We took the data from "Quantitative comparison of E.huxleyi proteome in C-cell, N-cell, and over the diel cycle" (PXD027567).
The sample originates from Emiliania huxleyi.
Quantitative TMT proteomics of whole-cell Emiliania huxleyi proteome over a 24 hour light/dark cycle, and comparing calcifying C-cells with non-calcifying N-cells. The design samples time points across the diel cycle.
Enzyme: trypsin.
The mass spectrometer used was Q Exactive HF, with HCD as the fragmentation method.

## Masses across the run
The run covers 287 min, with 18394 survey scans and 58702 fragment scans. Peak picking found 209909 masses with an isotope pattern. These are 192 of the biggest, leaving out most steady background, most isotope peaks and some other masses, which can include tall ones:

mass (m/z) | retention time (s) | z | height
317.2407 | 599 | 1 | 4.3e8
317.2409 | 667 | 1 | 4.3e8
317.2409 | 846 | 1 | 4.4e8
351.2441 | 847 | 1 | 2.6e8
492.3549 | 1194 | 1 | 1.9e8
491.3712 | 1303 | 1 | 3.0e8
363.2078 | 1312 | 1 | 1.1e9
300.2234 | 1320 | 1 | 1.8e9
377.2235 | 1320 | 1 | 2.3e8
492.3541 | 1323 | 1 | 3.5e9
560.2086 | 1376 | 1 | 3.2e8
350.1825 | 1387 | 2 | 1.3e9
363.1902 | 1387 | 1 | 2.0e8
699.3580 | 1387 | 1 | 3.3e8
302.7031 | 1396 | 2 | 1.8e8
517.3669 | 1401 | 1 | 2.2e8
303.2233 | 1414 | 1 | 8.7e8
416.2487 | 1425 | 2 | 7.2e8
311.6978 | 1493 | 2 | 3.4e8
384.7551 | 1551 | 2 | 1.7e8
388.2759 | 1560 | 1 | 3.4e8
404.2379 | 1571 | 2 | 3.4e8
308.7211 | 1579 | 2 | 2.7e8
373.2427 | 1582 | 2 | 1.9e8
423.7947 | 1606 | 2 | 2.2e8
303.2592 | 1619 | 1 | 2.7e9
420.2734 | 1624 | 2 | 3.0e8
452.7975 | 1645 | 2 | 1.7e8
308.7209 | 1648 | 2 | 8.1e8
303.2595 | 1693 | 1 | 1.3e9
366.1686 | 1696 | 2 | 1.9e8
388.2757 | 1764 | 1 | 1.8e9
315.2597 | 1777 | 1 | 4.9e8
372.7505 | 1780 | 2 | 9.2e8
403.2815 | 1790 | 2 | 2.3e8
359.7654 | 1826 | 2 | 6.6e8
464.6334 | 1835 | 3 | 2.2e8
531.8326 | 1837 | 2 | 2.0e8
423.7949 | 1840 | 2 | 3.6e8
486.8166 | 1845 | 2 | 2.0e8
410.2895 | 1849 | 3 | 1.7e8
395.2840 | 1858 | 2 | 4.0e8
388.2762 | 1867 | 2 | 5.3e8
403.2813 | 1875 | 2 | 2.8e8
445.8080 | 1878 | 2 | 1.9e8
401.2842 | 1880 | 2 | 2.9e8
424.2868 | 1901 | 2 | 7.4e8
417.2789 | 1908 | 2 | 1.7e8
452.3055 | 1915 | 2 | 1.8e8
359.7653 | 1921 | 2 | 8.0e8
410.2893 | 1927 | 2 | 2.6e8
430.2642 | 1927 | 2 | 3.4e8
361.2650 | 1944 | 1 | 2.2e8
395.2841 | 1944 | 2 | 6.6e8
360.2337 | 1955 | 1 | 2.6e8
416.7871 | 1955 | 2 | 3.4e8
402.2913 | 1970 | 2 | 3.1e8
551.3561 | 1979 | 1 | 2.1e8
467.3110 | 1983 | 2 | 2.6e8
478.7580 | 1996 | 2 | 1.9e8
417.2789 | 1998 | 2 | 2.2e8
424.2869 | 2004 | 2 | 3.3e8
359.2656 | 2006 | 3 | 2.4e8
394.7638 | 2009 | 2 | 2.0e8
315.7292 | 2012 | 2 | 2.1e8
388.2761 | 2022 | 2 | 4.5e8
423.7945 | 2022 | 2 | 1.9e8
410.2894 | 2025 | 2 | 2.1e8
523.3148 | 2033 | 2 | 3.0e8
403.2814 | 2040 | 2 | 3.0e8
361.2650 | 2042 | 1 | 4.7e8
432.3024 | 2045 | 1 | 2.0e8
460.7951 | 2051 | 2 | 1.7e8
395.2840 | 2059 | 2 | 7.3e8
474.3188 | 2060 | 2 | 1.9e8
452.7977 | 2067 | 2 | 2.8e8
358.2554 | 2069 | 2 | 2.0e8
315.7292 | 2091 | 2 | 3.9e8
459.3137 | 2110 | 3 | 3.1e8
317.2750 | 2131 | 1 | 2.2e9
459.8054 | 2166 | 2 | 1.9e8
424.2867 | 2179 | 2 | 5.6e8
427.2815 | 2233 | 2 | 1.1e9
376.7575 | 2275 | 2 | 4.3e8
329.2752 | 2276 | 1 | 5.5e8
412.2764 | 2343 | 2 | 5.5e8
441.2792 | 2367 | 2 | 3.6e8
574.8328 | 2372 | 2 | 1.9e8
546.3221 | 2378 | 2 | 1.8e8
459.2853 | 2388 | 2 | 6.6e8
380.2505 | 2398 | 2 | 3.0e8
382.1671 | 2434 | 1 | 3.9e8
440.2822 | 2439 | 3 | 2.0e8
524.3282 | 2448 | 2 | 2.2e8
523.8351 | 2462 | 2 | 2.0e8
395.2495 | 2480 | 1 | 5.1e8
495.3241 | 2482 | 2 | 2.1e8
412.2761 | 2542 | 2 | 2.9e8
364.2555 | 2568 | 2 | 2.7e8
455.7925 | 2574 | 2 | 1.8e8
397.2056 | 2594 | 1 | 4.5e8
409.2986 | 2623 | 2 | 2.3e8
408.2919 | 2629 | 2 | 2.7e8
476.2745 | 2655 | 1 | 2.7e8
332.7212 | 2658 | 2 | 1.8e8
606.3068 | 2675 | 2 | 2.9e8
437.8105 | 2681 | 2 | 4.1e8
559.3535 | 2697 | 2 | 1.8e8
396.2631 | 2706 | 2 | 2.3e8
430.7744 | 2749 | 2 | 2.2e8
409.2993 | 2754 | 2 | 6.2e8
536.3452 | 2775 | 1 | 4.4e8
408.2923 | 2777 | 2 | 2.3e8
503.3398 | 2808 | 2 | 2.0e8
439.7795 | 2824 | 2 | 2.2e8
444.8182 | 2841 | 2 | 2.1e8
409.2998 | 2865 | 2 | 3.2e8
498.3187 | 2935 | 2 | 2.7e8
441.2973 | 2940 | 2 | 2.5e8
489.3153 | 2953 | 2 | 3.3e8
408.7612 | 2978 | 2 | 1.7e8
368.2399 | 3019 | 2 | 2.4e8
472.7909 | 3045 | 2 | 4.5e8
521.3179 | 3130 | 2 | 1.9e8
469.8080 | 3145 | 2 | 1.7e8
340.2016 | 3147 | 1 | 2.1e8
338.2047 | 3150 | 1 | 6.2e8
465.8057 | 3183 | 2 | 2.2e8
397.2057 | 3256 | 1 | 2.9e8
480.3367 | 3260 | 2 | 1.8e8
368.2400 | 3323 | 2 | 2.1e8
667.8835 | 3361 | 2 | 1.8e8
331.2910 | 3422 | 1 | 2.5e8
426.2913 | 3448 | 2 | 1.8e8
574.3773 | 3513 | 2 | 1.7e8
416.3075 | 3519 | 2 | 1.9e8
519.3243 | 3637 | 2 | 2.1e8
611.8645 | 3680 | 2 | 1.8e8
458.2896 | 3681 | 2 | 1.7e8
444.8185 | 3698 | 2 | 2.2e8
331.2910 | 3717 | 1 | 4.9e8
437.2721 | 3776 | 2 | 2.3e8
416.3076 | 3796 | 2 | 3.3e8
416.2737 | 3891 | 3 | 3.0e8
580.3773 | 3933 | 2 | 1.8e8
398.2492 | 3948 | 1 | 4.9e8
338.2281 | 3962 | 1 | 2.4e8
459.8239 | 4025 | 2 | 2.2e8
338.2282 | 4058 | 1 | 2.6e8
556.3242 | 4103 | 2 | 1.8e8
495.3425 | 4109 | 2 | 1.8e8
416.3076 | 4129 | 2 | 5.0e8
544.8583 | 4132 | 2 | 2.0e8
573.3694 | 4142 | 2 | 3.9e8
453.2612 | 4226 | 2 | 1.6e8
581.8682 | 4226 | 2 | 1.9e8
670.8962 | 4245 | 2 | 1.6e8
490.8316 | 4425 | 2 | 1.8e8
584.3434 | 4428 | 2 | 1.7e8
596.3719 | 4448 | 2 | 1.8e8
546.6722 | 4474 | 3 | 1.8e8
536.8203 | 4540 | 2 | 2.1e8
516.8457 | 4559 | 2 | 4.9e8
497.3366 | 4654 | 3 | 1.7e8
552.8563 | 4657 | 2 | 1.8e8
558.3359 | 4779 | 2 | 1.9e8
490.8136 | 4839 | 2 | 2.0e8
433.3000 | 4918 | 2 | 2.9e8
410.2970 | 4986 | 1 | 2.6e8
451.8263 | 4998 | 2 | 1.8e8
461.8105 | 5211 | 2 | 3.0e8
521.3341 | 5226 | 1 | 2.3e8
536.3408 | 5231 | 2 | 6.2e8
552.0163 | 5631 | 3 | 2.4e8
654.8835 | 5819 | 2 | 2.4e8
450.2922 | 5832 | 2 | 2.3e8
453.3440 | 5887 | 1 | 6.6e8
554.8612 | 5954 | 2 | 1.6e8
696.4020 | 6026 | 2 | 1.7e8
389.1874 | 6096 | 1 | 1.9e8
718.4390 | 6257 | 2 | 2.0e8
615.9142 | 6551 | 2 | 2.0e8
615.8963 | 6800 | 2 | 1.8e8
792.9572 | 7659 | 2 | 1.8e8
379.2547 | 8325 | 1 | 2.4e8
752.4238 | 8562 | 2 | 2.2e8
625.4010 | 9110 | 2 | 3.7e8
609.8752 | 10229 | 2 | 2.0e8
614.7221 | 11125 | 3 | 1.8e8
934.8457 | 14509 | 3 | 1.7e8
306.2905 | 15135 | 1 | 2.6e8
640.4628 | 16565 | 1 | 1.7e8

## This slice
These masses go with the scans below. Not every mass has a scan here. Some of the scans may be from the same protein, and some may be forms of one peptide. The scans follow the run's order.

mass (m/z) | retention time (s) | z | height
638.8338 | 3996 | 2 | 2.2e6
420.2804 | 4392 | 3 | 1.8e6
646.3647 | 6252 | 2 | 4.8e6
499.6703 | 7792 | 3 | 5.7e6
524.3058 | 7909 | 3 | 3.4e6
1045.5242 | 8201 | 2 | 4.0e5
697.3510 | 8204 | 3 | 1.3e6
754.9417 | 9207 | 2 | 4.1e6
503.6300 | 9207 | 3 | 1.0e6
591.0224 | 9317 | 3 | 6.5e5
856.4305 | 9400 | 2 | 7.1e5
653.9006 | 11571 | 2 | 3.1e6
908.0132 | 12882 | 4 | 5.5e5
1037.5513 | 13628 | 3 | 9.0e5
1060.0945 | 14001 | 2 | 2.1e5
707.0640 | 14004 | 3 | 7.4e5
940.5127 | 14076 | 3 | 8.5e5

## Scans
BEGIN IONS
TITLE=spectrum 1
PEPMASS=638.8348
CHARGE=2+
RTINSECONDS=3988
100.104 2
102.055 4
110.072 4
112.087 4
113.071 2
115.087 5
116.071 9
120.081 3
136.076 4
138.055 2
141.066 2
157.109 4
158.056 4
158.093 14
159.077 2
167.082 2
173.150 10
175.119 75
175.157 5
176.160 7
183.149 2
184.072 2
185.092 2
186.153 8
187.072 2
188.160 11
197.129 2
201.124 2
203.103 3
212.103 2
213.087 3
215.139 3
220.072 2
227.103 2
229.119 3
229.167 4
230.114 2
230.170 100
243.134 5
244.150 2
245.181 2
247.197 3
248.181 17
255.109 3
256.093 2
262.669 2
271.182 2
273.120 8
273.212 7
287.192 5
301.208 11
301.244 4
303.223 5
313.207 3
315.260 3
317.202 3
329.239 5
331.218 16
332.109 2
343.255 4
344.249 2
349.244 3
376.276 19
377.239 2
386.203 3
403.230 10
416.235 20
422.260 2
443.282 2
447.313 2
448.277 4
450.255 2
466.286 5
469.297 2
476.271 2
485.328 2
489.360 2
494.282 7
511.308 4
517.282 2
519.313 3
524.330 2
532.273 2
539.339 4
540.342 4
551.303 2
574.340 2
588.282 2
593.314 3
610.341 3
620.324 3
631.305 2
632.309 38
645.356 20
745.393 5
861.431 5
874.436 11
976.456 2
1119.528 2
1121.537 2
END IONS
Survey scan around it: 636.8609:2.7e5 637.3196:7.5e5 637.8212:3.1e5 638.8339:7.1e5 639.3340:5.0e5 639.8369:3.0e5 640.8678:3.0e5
Match: [TMT6plex]-ADTDIEIDR
Match confidence: 0.99
Interpreted peaks: 230.170 (cleaved tag), 175.119 (y1), 632.309 (b4), 416.235 (b2), 645.356 (y5), 158.093 (y1-NH3), 874.436 (b6), 301.208 (b1), 403.230 (y3), 273.120 (y2-NH3), 273.212 (a1), 861.431 (y7), 745.393 (b5), 112.087 (imm R-NH3), 157.109 (y1-H2O), 102.055 (imm E), 386.203 (y3-NH3), 517.282 (b3), 976.456 (y8), 332.109 (int. DTD), 532.273 (y4)

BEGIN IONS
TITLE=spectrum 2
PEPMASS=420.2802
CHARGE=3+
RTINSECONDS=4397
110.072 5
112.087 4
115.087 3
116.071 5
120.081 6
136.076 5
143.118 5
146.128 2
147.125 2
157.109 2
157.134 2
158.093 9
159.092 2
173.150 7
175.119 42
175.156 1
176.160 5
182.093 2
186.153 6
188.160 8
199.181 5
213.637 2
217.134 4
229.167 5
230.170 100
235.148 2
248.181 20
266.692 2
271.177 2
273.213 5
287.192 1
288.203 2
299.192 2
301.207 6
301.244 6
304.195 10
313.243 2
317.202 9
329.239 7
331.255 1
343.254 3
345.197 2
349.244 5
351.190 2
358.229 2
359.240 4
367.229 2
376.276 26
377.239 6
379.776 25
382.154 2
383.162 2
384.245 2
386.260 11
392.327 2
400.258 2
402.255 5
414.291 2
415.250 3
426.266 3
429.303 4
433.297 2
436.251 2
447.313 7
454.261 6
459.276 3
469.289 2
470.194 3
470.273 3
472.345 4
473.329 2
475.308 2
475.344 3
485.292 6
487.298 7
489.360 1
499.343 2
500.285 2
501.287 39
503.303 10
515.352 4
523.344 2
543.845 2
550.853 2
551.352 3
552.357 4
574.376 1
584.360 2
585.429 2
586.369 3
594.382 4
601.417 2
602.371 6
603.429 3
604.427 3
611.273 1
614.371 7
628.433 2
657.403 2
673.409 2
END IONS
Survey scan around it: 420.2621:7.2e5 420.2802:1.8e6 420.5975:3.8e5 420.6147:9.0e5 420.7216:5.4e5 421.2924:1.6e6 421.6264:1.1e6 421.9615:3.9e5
Match: [TMT6plex]-VGDIIK[TMT6plex]R
Match confidence: 0.85
Not ruled out: anything else, probability 0.15
Interpreted peaks: 230.170 (cleaved tag), 175.119 (y1), 501.287 (b3), 379.776 (y4^2), 386.260 (b2), 158.093 (y1-NH3), 614.371 (b4), 329.239 (b1), 301.244 (a1), 515.352 (y2-NH3), 112.087 (imm R-NH3), 157.109 (y1-H2O), 266.692 (y2^2), 628.433 (y3-NH3)

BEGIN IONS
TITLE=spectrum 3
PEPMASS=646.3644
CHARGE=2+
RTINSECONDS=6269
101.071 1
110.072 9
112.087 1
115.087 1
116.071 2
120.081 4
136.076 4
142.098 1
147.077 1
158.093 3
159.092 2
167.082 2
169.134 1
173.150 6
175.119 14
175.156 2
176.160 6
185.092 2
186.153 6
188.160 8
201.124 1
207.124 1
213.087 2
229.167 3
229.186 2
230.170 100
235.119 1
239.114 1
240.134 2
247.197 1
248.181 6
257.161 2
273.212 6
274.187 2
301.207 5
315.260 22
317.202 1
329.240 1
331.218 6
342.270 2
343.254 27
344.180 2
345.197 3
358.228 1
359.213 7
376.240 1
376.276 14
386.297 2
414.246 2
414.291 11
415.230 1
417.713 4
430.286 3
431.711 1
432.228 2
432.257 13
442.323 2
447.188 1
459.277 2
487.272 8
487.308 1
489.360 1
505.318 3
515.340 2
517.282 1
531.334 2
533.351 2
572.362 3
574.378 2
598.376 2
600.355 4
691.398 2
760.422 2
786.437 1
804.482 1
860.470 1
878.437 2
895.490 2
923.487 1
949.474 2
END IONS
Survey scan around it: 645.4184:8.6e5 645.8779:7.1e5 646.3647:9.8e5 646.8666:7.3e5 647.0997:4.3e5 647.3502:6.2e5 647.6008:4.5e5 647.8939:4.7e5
Match: [TMT6plex]-IAPSFDGTVR
Match confidence: 0.75
Not ruled out: anything else, probability 0.25
Interpreted peaks: 230.170 (cleaved tag), 343.254 (b1), 315.260 (a1), 175.119 (y1), 432.257 (y4), 414.291 (b2), 120.081 (imm F), 158.093 (y1-NH3), 386.297 (a2), 949.474 (y9), 257.161 (y2-NH3), 598.376 (b4), 414.246 (y4-H2O), 878.437 (y8), 274.187 (y2), 447.188 (int. PSFD), 860.470 (b6), 415.230 (y4-NH3), 112.087 (imm R-NH3)

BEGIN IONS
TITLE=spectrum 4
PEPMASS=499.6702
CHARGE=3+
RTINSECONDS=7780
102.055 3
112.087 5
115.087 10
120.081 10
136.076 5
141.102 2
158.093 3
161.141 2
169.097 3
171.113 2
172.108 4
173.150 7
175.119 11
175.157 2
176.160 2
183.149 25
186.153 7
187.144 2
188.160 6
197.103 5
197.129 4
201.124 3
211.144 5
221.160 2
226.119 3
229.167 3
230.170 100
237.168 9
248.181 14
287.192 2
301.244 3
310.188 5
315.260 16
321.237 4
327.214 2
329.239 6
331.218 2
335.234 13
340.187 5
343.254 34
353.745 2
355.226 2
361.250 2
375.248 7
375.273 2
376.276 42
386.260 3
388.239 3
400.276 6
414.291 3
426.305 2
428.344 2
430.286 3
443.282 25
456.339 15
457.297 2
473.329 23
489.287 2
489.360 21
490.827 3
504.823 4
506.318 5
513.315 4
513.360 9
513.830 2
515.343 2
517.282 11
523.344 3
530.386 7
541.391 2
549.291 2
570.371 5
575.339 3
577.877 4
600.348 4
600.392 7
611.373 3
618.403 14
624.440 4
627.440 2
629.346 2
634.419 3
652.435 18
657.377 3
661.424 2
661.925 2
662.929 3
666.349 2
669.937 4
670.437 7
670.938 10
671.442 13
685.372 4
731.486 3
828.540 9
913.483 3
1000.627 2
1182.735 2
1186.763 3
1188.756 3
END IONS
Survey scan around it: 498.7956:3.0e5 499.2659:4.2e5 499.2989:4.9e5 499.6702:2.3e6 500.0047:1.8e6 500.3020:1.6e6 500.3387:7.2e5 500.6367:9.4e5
Match: [TMT6plex]-IIGRPIELK[TMT6plex]
Match confidence: 0.99
Interpreted peaks: 230.170 (cleaved tag), 376.276 (y1), 343.254 (b1), 489.360 (y2), 652.435 (b4-NH3), 315.260 (a1), 456.339 (b2), 618.403 (y3), 335.234 (b4^2), 828.540 (y5), 513.360 (b3), 375.248 (b5-NH3^2), 600.392 (y3-H2O), 112.087 (imm R-NH3), 340.187 (int. PIE), 577.877 (y8^2), 504.823 (b7^2), 102.055 (imm E), 731.486 (y4), 428.344 (a2), 327.214 (int. IGR)

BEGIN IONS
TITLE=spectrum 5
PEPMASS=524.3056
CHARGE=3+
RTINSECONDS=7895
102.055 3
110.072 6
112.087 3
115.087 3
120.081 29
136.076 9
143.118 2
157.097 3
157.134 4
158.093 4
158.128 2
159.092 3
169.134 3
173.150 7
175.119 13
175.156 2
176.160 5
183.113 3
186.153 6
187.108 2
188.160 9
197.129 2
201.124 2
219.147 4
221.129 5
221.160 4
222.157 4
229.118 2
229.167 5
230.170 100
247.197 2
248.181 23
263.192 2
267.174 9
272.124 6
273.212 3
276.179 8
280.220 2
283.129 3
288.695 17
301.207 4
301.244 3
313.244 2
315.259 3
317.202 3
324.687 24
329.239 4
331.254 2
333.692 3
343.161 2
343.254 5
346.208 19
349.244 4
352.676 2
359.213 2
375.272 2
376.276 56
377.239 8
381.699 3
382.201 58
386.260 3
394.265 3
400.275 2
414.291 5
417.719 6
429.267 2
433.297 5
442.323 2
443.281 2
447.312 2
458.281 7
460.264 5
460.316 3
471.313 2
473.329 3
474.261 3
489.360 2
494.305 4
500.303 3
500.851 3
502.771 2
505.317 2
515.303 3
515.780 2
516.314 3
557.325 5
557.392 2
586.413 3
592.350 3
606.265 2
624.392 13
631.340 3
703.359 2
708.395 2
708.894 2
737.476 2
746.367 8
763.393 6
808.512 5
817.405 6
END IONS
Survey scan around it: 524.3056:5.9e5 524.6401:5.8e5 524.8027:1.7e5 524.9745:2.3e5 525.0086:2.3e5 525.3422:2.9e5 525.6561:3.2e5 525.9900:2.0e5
Match: [TMT6plex]-FRDDALTFK[TMT6plex]
Match confidence: 0.99
Interpreted peaks: 230.170 (cleaved tag), 382.201 (b4^2), 376.276 (y1), 120.081 (imm F), 324.687 (b3^2), 624.392 (y3), 267.174 (b2^2), 746.367 (b4-NH3), 377.239 (b1), 817.405 (b5-NH3), 417.719 (b5^2), 763.393 (b4), 808.512 (y5), 349.244 (a1), 631.340 (b3-NH3), 112.087 (imm R-NH3), 474.261 (b6^2), 516.314 (b2-NH3), 515.780 (b7-H2O^2), 737.476 (y4)

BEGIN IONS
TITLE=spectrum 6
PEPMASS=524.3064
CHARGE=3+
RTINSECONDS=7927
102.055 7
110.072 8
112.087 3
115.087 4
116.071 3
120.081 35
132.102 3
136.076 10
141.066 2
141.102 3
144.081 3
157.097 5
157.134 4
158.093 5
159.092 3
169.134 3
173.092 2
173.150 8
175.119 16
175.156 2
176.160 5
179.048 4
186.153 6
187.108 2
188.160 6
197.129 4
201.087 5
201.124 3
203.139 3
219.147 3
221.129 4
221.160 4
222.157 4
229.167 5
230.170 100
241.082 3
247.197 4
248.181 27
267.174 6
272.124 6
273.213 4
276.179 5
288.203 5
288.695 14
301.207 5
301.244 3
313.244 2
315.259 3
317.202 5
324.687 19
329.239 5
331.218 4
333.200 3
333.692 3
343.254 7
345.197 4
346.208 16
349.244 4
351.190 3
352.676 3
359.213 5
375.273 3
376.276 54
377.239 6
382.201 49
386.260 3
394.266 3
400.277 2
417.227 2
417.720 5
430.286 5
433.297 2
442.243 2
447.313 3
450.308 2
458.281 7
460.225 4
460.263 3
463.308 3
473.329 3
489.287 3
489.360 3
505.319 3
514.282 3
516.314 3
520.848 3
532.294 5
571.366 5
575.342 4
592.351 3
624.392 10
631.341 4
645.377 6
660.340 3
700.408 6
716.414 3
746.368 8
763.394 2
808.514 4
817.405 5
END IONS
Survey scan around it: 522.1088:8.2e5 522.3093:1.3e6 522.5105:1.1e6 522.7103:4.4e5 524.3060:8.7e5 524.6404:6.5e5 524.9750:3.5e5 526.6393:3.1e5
The same precursor as scan 5. Shared peaks include scan 5's b2^2, b3^2, b4, b4^2, b5^2, y1, y3 and y5.
Match: [TMT6plex]-FRDDALTFK[TMT6plex]
Match confidence: 0.99
Interpreted peaks: 230.170 (cleaved tag), 376.276 (y1), 382.201 (b4^2), 120.081 (imm F), 324.687 (b3^2), 624.392 (y3), 746.368 (b4-NH3), 377.239 (b1), 267.174 (b2^2), 817.405 (b5-NH3), 417.720 (b5^2), 631.341 (b3-NH3), 808.514 (y5), 349.244 (a1), 516.314 (b2-NH3), 112.087 (imm R-NH3), 763.394 (b4)

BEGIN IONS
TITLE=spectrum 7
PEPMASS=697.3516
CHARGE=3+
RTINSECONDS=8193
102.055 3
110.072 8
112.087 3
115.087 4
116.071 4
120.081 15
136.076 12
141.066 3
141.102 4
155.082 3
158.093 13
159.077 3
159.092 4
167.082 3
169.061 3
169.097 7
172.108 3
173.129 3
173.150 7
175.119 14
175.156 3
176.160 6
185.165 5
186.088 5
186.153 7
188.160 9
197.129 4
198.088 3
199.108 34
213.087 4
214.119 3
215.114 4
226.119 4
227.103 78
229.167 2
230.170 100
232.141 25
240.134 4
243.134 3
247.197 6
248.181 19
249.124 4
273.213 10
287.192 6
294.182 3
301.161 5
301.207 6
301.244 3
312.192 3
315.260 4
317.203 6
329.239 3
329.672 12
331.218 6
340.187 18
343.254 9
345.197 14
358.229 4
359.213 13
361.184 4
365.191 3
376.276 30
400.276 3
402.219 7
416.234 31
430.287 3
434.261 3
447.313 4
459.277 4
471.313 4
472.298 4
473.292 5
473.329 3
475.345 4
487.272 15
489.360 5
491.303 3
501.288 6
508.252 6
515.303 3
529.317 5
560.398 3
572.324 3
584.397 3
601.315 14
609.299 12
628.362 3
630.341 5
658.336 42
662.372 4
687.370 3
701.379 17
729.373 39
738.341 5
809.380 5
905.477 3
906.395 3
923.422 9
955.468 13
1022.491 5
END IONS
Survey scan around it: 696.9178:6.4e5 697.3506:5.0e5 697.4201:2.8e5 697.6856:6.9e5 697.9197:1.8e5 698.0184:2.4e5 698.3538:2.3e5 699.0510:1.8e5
Match: [TMT6plex]-EGANGAPELVNAETFEGR
Match confidence: 0.99
Interpreted peaks: 230.170 (cleaved tag), 658.336 (b5), 729.373 (b6), 416.234 (b2), 232.141 (y2), 340.187 (int. PEL), 701.379 (a6), 120.081 (imm F), 487.272 (b3), 175.119 (y1), 601.315 (b4), 359.213 (b1), 955.468 (b8), 158.093 (y1-NH3), 609.299 (y5), 923.422 (y8), 508.252 (y4), 331.218 (a1), 738.341 (y6), 1022.491 (y9), 630.341 (a5), 809.380 (y7), 361.184 (y3), 459.277 (a3), 226.119 (int. GAP), 215.114 (y2-NH3), 112.087 (imm R-NH3), 906.395 (y8-NH3), 102.055 (imm E)

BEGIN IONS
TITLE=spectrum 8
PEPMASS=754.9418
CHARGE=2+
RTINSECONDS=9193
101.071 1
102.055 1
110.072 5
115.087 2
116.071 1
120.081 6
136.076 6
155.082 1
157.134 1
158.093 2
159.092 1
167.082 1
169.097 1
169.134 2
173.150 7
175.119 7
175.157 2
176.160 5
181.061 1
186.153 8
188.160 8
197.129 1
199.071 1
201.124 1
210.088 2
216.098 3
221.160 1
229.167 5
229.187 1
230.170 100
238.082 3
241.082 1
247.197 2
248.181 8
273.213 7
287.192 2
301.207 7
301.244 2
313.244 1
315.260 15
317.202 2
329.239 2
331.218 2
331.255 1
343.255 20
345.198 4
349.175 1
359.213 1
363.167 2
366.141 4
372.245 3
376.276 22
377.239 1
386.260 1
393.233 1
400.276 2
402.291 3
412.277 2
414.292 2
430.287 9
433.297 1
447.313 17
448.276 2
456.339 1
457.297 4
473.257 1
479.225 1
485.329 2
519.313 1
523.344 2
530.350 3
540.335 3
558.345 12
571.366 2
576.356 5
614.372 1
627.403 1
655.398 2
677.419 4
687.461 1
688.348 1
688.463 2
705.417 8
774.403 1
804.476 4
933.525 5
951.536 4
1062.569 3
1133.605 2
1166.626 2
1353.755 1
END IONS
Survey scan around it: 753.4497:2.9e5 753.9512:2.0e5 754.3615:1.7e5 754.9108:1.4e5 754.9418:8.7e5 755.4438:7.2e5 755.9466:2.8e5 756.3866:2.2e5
Match: [TMT6plex]-LSQFVEEAK[TMT6plex]
Match confidence: 0.99
Interpreted peaks: 230.170 (cleaved tag), 376.276 (y1), 343.255 (b1), 447.313 (y2), 315.260 (a1), 558.345 (b3), 430.287 (b2), 705.417 (b4), 120.081 (imm F), 576.356 (y3), 933.525 (b6), 677.419 (a4), 804.476 (b5), 951.536 (y6), 540.335 (b3-H2O), 1062.569 (b7), 530.350 (a3), 402.291 (a2), 1166.626 (y8), 412.277 (b2-H2O), 363.167 (int. SQF), 1133.605 (b8), 101.071 (imm Q), 102.055 (imm E)

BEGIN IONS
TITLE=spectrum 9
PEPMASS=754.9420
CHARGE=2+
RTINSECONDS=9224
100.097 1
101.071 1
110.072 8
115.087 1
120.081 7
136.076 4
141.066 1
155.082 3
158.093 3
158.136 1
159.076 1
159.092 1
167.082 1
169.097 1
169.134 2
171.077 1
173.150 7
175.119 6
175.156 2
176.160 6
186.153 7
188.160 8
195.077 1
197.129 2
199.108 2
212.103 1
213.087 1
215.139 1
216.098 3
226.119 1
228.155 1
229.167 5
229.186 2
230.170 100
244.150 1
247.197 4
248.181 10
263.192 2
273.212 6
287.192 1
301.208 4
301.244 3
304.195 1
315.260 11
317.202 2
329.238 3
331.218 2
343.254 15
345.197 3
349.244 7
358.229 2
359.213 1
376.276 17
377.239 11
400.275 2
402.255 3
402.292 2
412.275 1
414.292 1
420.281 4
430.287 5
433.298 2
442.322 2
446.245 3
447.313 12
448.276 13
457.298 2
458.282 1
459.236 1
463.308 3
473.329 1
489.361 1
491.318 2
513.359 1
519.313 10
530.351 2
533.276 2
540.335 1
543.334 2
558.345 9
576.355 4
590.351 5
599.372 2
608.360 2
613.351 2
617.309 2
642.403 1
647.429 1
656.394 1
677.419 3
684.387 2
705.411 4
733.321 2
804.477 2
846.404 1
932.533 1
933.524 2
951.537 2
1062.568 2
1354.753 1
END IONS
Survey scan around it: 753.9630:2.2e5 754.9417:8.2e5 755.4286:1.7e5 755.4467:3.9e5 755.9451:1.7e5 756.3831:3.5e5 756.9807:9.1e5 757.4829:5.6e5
The same precursor as scan 8. The peaks in common include scan 8's b4, b5, b6, b7, y1, y2, y3 and y6.
Match: [TMT6plex]-LSQFVEEAK[TMT6plex]
Match confidence: 0.99
Interpreted peaks: 230.170 (cleaved tag), 376.276 (y1), 343.254 (b1), 447.313 (y2), 315.260 (a1), 558.345 (b3), 120.081 (imm F), 430.287 (b2), 705.411 (b4), 576.355 (y3), 677.419 (a4), 933.524 (b6), 804.477 (b5), 1062.568 (b7), 951.537 (y6), 402.292 (a2), 530.351 (a3), 540.335 (b3-H2O), 412.275 (b2-H2O), 101.071 (imm Q)

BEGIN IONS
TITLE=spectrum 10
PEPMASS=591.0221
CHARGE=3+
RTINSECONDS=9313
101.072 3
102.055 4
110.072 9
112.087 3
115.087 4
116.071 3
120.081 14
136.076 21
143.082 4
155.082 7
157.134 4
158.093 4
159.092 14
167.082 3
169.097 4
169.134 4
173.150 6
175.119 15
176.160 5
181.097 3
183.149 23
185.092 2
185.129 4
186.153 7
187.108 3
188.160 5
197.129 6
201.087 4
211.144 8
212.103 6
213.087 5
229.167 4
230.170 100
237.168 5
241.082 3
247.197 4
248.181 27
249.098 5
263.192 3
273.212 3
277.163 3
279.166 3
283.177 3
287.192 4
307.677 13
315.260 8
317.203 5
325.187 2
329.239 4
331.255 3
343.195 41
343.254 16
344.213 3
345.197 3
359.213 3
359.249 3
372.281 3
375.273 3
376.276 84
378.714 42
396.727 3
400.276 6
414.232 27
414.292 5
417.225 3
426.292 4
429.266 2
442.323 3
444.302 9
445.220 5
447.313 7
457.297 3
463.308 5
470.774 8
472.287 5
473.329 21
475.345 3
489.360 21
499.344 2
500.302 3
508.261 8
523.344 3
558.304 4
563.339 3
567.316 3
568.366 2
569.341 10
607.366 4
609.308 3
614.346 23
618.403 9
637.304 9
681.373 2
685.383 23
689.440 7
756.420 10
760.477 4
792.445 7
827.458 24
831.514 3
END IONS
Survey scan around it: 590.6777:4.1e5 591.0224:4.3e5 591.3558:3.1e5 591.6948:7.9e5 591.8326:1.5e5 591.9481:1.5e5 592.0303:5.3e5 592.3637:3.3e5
Match: [TMT6plex]-AGAAGGAAAIAAAELK[TMT6plex]
Match confidence: 0.99
Interpreted peaks: 230.170 (cleaved tag), 376.276 (y1), 827.458 (b9), 685.383 (b7), 614.346 (b6), 489.360 (y2), 756.420 (b8), 618.403 (y3), 689.440 (y4), 760.477 (y5), 102.055 (imm E), 273.212 (a1), 500.302 (b4), 359.249 (y1-NH3), 831.514 (y6), 429.266 (b3)

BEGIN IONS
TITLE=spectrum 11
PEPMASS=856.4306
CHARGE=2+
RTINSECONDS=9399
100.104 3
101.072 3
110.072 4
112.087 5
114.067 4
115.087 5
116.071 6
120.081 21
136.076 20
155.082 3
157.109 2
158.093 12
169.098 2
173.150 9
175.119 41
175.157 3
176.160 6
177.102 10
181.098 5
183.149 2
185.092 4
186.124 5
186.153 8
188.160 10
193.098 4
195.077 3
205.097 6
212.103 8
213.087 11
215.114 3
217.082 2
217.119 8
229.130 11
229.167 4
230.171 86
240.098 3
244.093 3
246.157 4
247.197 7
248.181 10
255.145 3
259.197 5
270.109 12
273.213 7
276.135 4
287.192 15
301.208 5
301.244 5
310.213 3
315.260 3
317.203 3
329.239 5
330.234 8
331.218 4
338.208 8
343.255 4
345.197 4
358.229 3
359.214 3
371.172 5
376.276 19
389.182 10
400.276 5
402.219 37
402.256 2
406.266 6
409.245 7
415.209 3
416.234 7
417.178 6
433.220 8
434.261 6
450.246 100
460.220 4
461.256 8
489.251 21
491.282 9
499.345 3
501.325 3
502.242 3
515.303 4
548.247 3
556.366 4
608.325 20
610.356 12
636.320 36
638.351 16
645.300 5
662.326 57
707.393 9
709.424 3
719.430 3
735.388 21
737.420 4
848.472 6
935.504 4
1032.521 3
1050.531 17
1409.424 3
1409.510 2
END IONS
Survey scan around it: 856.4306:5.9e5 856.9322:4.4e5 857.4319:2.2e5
Match: [TMT6plex]-GDSFVISDPDGFAR
Match confidence: 0.99
Interpreted peaks: 450.246 (y4), 230.171 (cleaved tag), 662.326 (y6), 175.119 (y1), 402.219 (b2), 636.320 (b4), 735.388 (b5), 120.081 (imm F), 489.251 (b3), 608.325 (a4), 1050.531 (b8), 287.192 (b1), 270.109 (int. PDG), 158.093 (y1-NH3), 213.087 (int. DP), 229.130 (y2-NH3), 389.182 (y7^2), 177.102 (int. GF-CO), 707.393 (a5), 433.220 (y4-NH3), 461.256 (a3), 205.097 (int. GF), 417.178 (int. PDGF), 848.472 (b6), 259.197 (a1), 112.087 (imm R-NH3), 645.300 (y6-NH3), 276.135 (int. GFA), 246.157 (y2), 185.092 (int. DP-CO), 935.504 (b7), 1032.521 (b8-H2O), 548.247 (y5-NH3), 157.109 (y1-H2O)

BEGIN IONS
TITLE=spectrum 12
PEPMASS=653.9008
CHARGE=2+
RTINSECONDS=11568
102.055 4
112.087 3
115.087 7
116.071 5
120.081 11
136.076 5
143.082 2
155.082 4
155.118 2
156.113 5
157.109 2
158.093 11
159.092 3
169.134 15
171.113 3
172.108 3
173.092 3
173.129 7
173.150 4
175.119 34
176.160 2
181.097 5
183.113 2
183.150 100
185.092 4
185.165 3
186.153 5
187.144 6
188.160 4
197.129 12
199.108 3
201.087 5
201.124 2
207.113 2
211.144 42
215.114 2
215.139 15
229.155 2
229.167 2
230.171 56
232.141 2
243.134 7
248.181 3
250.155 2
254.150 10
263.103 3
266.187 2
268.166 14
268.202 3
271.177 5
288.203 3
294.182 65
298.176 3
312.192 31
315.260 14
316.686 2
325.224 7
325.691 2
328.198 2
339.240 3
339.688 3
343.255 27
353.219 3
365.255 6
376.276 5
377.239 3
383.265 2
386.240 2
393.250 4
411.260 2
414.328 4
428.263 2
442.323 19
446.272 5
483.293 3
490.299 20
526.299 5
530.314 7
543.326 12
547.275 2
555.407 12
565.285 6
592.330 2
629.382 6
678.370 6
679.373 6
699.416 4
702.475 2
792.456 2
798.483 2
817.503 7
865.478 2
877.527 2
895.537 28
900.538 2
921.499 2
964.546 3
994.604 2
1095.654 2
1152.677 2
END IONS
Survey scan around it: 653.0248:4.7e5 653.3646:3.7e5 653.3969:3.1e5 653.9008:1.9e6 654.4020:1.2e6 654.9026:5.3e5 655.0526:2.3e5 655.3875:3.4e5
Match: [TMT6plex]-LVIFDTTLR
Match confidence: 0.90
Interpreted peaks: 230.171 (cleaved tag), 175.119 (y1), 343.255 (b1), 490.299 (y4), 442.323 (b2), 315.260 (a1), 555.407 (b3), 158.093 (y1-NH3), 120.081 (imm F), 817.503 (b5), 271.177 (y2-NH3), 414.328 (a2), 964.546 (y8), 112.087 (imm R-NH3), 288.203 (y2), 865.478 (y7), 702.475 (b4), 900.538 (b6-H2O), 157.109 (y1-H2O)

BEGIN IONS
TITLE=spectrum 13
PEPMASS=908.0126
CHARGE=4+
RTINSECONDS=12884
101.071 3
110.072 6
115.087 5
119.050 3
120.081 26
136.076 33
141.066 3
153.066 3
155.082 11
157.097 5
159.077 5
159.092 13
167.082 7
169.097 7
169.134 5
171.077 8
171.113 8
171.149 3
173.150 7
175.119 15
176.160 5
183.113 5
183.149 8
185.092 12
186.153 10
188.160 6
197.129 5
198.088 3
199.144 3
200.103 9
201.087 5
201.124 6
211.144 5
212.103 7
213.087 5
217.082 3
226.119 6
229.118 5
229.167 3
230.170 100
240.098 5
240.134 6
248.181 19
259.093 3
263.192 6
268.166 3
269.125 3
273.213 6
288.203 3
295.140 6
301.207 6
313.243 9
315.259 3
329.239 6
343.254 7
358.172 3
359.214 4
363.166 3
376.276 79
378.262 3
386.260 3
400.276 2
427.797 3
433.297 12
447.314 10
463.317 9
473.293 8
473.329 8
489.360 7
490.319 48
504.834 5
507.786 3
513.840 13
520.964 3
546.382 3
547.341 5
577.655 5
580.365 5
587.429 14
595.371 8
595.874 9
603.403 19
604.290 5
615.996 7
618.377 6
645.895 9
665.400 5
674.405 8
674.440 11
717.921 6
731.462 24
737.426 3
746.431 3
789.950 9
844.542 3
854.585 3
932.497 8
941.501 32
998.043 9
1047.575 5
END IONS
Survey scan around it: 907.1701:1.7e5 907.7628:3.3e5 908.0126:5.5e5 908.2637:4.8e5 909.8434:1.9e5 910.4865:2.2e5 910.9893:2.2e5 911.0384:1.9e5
Match: [TMT6plex]-K[TMT6plex]PAVATYTGSGSSTDIVVASAQAYLGAINK[TMT6plex] selected as M+1
Match confidence: 0.99
Interpreted peaks: 230.170 (cleaved tag), 376.276 (y1), 490.319 (y2), 136.076 (imm Y), 941.501 (b15^2), 731.462 (y5), 603.403 (y3), 587.429 (b1), 513.840 (b6^2), 674.440 (y4), 200.103 (int. AQ), 998.043 (b16^2), 645.895 (b8^2), 789.950 (b12^2), 463.317 (b5^2), 595.874 (b7^2+i), 595.371 (b7^2), 473.293 (y2-NH3), 932.497 (b15-H2O^2), 674.405 (b9^2), 171.113 (int. AV), 169.097 (int. PA), 201.124 (int. DI-CO), 717.921 (b10^2), 159.077 (int. TG), 665.400 (b9-H2O^2), 229.118 (int. DI), 1047.575 (b17^2), 504.834 (b6-H2O^2), 358.172 (int. ASAQ), 363.166 (int. QAY), 217.082 (int. TD), 268.166 (int. PAV), 746.431 (b11^2), 171.149 (int. VV-CO), 141.066 (int. TG-H2O), 101.071 (imm Q), 737.426 (b11-H2O^2), 378.262 (b3^2), 844.542 (y6), 199.144 (int. VV), 427.797 (b4^2), 854.585 (b4)

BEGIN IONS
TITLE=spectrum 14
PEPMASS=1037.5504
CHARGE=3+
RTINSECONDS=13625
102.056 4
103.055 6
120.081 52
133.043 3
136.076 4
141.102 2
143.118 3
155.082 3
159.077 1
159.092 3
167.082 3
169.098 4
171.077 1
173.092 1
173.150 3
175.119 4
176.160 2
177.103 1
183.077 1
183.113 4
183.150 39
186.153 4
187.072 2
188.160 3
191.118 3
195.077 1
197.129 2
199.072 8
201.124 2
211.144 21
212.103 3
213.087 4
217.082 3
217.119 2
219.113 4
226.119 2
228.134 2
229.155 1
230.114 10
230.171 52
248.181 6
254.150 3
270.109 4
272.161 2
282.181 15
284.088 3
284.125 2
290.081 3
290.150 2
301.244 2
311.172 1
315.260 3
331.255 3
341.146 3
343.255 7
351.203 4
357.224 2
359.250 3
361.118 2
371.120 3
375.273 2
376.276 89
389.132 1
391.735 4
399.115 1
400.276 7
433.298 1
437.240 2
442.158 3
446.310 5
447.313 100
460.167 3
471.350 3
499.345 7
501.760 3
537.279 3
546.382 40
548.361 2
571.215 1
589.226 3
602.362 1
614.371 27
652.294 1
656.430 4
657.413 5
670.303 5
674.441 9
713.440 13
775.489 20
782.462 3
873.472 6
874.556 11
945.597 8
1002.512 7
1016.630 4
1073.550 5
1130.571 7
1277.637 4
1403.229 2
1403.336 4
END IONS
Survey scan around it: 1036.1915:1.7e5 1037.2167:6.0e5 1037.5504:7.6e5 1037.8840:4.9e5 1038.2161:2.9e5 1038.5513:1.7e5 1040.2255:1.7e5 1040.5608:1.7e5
Match: [TMT6plex]-LGVDVC[Carbamidomethyl]EAGFPIASEGDFAAVTQVAK[TMT6plex] selected as M+1
Match confidence: 0.99
Interpreted peaks: 447.313 (y2), 376.276 (y1), 120.081 (imm F), 230.171 (cleaved tag), 546.382 (y3), 183.150 (int. PI-CO), 614.371 (b4), 211.144 (int. PI), 775.489 (y5), 282.181 (int. PIA), 713.440 (b5), 874.556 (y6), 230.114 (int. TQ), 674.441 (y4), 199.072 (int. SE-H2O), 945.597 (y7), 1130.571 (b9), 343.255 (b1), 400.276 (b2), 499.345 (b3), 1002.512 (b7), 873.472 (b6), 657.413 (y4-NH3), 1073.550 (b8), 219.113 (int. FA), 1016.630 (y8), 1277.637 (b10), 183.113 (int. VT-H2O), 102.056 (imm E), 656.430 (y4-H2O), 191.118 (int. FA-CO), 290.081 (int. C[Carbamidomethyl]E), 133.043 (imm C(cam)), 217.082 (int. SE), 254.150 (int. IAS-H2O), 212.103 (int. TQ-H2O), 315.260 (a1), 471.350 (a3), 359.250 (y1-NH3), 290.150 (int. FAA), 201.124 (int. VT), 187.072 (int. EG), 272.161 (int. IAS), 361.118 (int. C[Carbamidomethyl]EA), 228.134 (int. QV), 389.132 (int. SEGD), 159.077 (int. AS)

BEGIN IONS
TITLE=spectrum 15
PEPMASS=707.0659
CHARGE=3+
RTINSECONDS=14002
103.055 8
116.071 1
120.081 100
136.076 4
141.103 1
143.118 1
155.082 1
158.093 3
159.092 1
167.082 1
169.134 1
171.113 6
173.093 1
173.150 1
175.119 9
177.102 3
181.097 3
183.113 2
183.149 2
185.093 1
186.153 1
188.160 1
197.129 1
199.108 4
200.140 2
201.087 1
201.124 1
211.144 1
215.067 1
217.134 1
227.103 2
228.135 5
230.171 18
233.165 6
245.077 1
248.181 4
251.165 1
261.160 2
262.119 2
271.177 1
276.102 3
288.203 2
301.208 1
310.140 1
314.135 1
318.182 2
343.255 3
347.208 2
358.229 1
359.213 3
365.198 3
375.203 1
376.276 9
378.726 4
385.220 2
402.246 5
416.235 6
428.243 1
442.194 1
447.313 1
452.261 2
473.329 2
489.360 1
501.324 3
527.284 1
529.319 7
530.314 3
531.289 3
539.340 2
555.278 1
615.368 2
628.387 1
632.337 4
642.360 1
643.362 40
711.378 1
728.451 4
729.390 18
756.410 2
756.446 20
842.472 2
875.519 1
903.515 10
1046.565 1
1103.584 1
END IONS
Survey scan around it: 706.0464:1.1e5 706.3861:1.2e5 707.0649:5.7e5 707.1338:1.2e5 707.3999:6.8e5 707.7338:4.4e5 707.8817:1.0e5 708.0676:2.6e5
Match: [TMT6plex]-EGINIFLGGFIPTENLR
Match confidence: 0.99
Interpreted peaks: 120.081 (imm F), 643.362 (b4), 756.446 (b5), 230.171 (cleaved tag), 729.390 (y6), 903.515 (b6), 175.119 (y1), 529.319 (b3), 171.113 (int. GI), 416.235 (b2), 233.165 (int. IF-CO), 402.246 (y3), 228.135 (int. IN), 728.451 (a5), 632.337 (y5), 199.108 (int. PT), 181.097 (int. PT-H2O), 531.289 (y4), 365.198 (y6^2), 501.324 (a3), 158.093 (y1-NH3), 359.213 (b1), 261.160 (int. IF), 262.119 (int. GGF), 200.140 (int. IN-CO), 615.368 (a4), 842.472 (y7), 385.220 (y3-NH3), 318.182 (int. FLG), 288.203 (y2), 183.149 (int. IP-CO), 143.118 (int. GI-CO), 271.177 (y2-NH3), 555.278 (int. PTENL), 442.194 (int. PTEN), 1103.584 (y10), 711.378 (y6-H2O), 211.144 (int. IP), 375.203 (int. NIF), 875.519 (a6), 1046.565 (y9)

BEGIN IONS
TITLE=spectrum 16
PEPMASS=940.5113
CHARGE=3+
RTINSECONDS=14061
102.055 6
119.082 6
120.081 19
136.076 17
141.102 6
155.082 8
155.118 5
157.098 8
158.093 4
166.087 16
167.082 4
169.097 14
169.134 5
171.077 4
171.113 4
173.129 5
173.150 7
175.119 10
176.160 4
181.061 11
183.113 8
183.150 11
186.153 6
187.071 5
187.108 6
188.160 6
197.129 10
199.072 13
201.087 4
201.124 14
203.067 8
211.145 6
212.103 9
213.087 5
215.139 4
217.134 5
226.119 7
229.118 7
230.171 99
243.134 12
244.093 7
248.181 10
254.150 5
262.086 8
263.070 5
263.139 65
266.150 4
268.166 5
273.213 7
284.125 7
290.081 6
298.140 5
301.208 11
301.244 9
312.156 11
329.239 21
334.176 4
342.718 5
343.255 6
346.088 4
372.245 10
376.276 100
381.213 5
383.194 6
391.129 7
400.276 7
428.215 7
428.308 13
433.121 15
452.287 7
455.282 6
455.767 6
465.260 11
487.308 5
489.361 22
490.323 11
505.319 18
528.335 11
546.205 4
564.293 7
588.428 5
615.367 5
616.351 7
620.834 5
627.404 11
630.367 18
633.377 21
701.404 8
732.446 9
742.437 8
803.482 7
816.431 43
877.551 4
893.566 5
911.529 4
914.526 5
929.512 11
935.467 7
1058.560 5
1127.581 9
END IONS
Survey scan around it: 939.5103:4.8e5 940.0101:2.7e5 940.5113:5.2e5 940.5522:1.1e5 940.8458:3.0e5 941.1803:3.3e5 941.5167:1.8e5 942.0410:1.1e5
Match: [TMT6plex]-VVSDADLESLLGVVM[Oxidation]DQAVQEK[TMT6plex]
Match confidence: 0.99
Interpreted peaks: 376.276 (y1), 230.171 (cleaved tag), 816.431 (b6), 633.377 (y3), 329.239 (b1), 630.367 (b4), 505.319 (y2), 428.308 (b2), 929.512 (b7), 732.446 (y4), 1127.581 (b9-H2O), 301.244 (a1), 701.404 (b5), 428.215 (int. AVQE), 616.351 (y3-NH3), 803.482 (y5), 391.129 (int. M[Oxidation]DQ), 102.055 (imm E), 1058.560 (b8), 615.367 (y3-H2O), 487.308 (y2-H2O)

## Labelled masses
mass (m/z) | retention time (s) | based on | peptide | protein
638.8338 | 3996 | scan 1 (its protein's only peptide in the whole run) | [TMT6plex]-ADTDIEIDR | LsmAD domain-containing protein (A0A7S3S1G1) (rests on one peptide)
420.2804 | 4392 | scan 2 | [TMT6plex]-VGDIIK[TMT6plex]R | ABC transporter domain-containing protein (R1CWC4)
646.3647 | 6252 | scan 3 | [TMT6plex]-IAPSFDGTVR (uncertain) | ABC transporter domain-containing protein (R1CWC4), if the peptide is right
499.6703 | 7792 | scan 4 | [TMT6plex]-IIGRPIELK[TMT6plex] | 2-isopropylmalate synthase (A0A7S3T5N4)
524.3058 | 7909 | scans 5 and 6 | [TMT6plex]-FRDDALTFK[TMT6plex] | ABC transporter domain-containing protein (R1CWC4)
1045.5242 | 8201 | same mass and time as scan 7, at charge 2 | [TMT6plex]-EGANGAPELVNAETFEGR | 2-isopropylmalate synthase (A0A7S3T5N4)
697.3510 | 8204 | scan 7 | [TMT6plex]-EGANGAPELVNAETFEGR | 2-isopropylmalate synthase (A0A7S3T5N4)
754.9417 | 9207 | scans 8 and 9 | [TMT6plex]-LSQFVEEAK[TMT6plex] | 2-isopropylmalate synthase (A0A7S3T5N4)
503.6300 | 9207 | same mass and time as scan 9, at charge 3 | [TMT6plex]-LSQFVEEAK[TMT6plex] | 2-isopropylmalate synthase (A0A7S3T5N4)
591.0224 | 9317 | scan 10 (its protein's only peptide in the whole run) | [TMT6plex]-AGAAGGAAAIAAAELK[TMT6plex] | Uncharacterized protein (R1EHM0) (rests on one peptide)
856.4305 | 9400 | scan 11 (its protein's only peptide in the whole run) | [TMT6plex]-GDSFVISDPDGFAR | HSF-type DNA-binding domain-containing protein (R1FI43) (rests on one peptide)
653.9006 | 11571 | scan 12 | [TMT6plex]-LVIFDTTLR | 2-isopropylmalate synthase (A0A7S3T5N4)
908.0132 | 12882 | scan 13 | [TMT6plex]-K[TMT6plex]PAVATYTGSGSSTDIVVASAQAYLGAINK[TMT6plex] selected as M+1 | 2-isopropylmalate synthase (A0A7S3T5N4)
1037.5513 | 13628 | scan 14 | [TMT6plex]-LGVDVC[Carbamidomethyl]EAGFPIASEGDFAAVTQVAK[TMT6plex] selected as M+1 | 2-isopropylmalate synthase (A0A7S3T5N4)
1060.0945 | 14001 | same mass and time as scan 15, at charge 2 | [TMT6plex]-EGINIFLGGFIPTENLR | ABC transporter domain-containing protein (R1CWC4)
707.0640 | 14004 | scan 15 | [TMT6plex]-EGINIFLGGFIPTENLR | ABC transporter domain-containing protein (R1CWC4)
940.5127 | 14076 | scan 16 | [TMT6plex]-VVSDADLESLLGVVM[Oxidation]DQAVQEK[TMT6plex] | 2-isopropylmalate synthase (A0A7S3T5N4)

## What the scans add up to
- Scans 2, 5, 6 and 15: 3 peptides of ABC transporter domain-containing protein (EMIHUDRAFT_121228, R1CWC4). These scans cover residues 21-27 and 232-257 of its 443 residues. Scan 3 may belong here too.
- Scans 4, 7, 8, 9, 12, 13, 14 and 16: 7 peptides of 2-isopropylmalate synthase (EHUX00137_LOCUS31974, A0A7S3T5N4). These scans cover residues 53-61, 86-111, 415-423, 431-452, 509-517 and 573-620 of its 655 residues.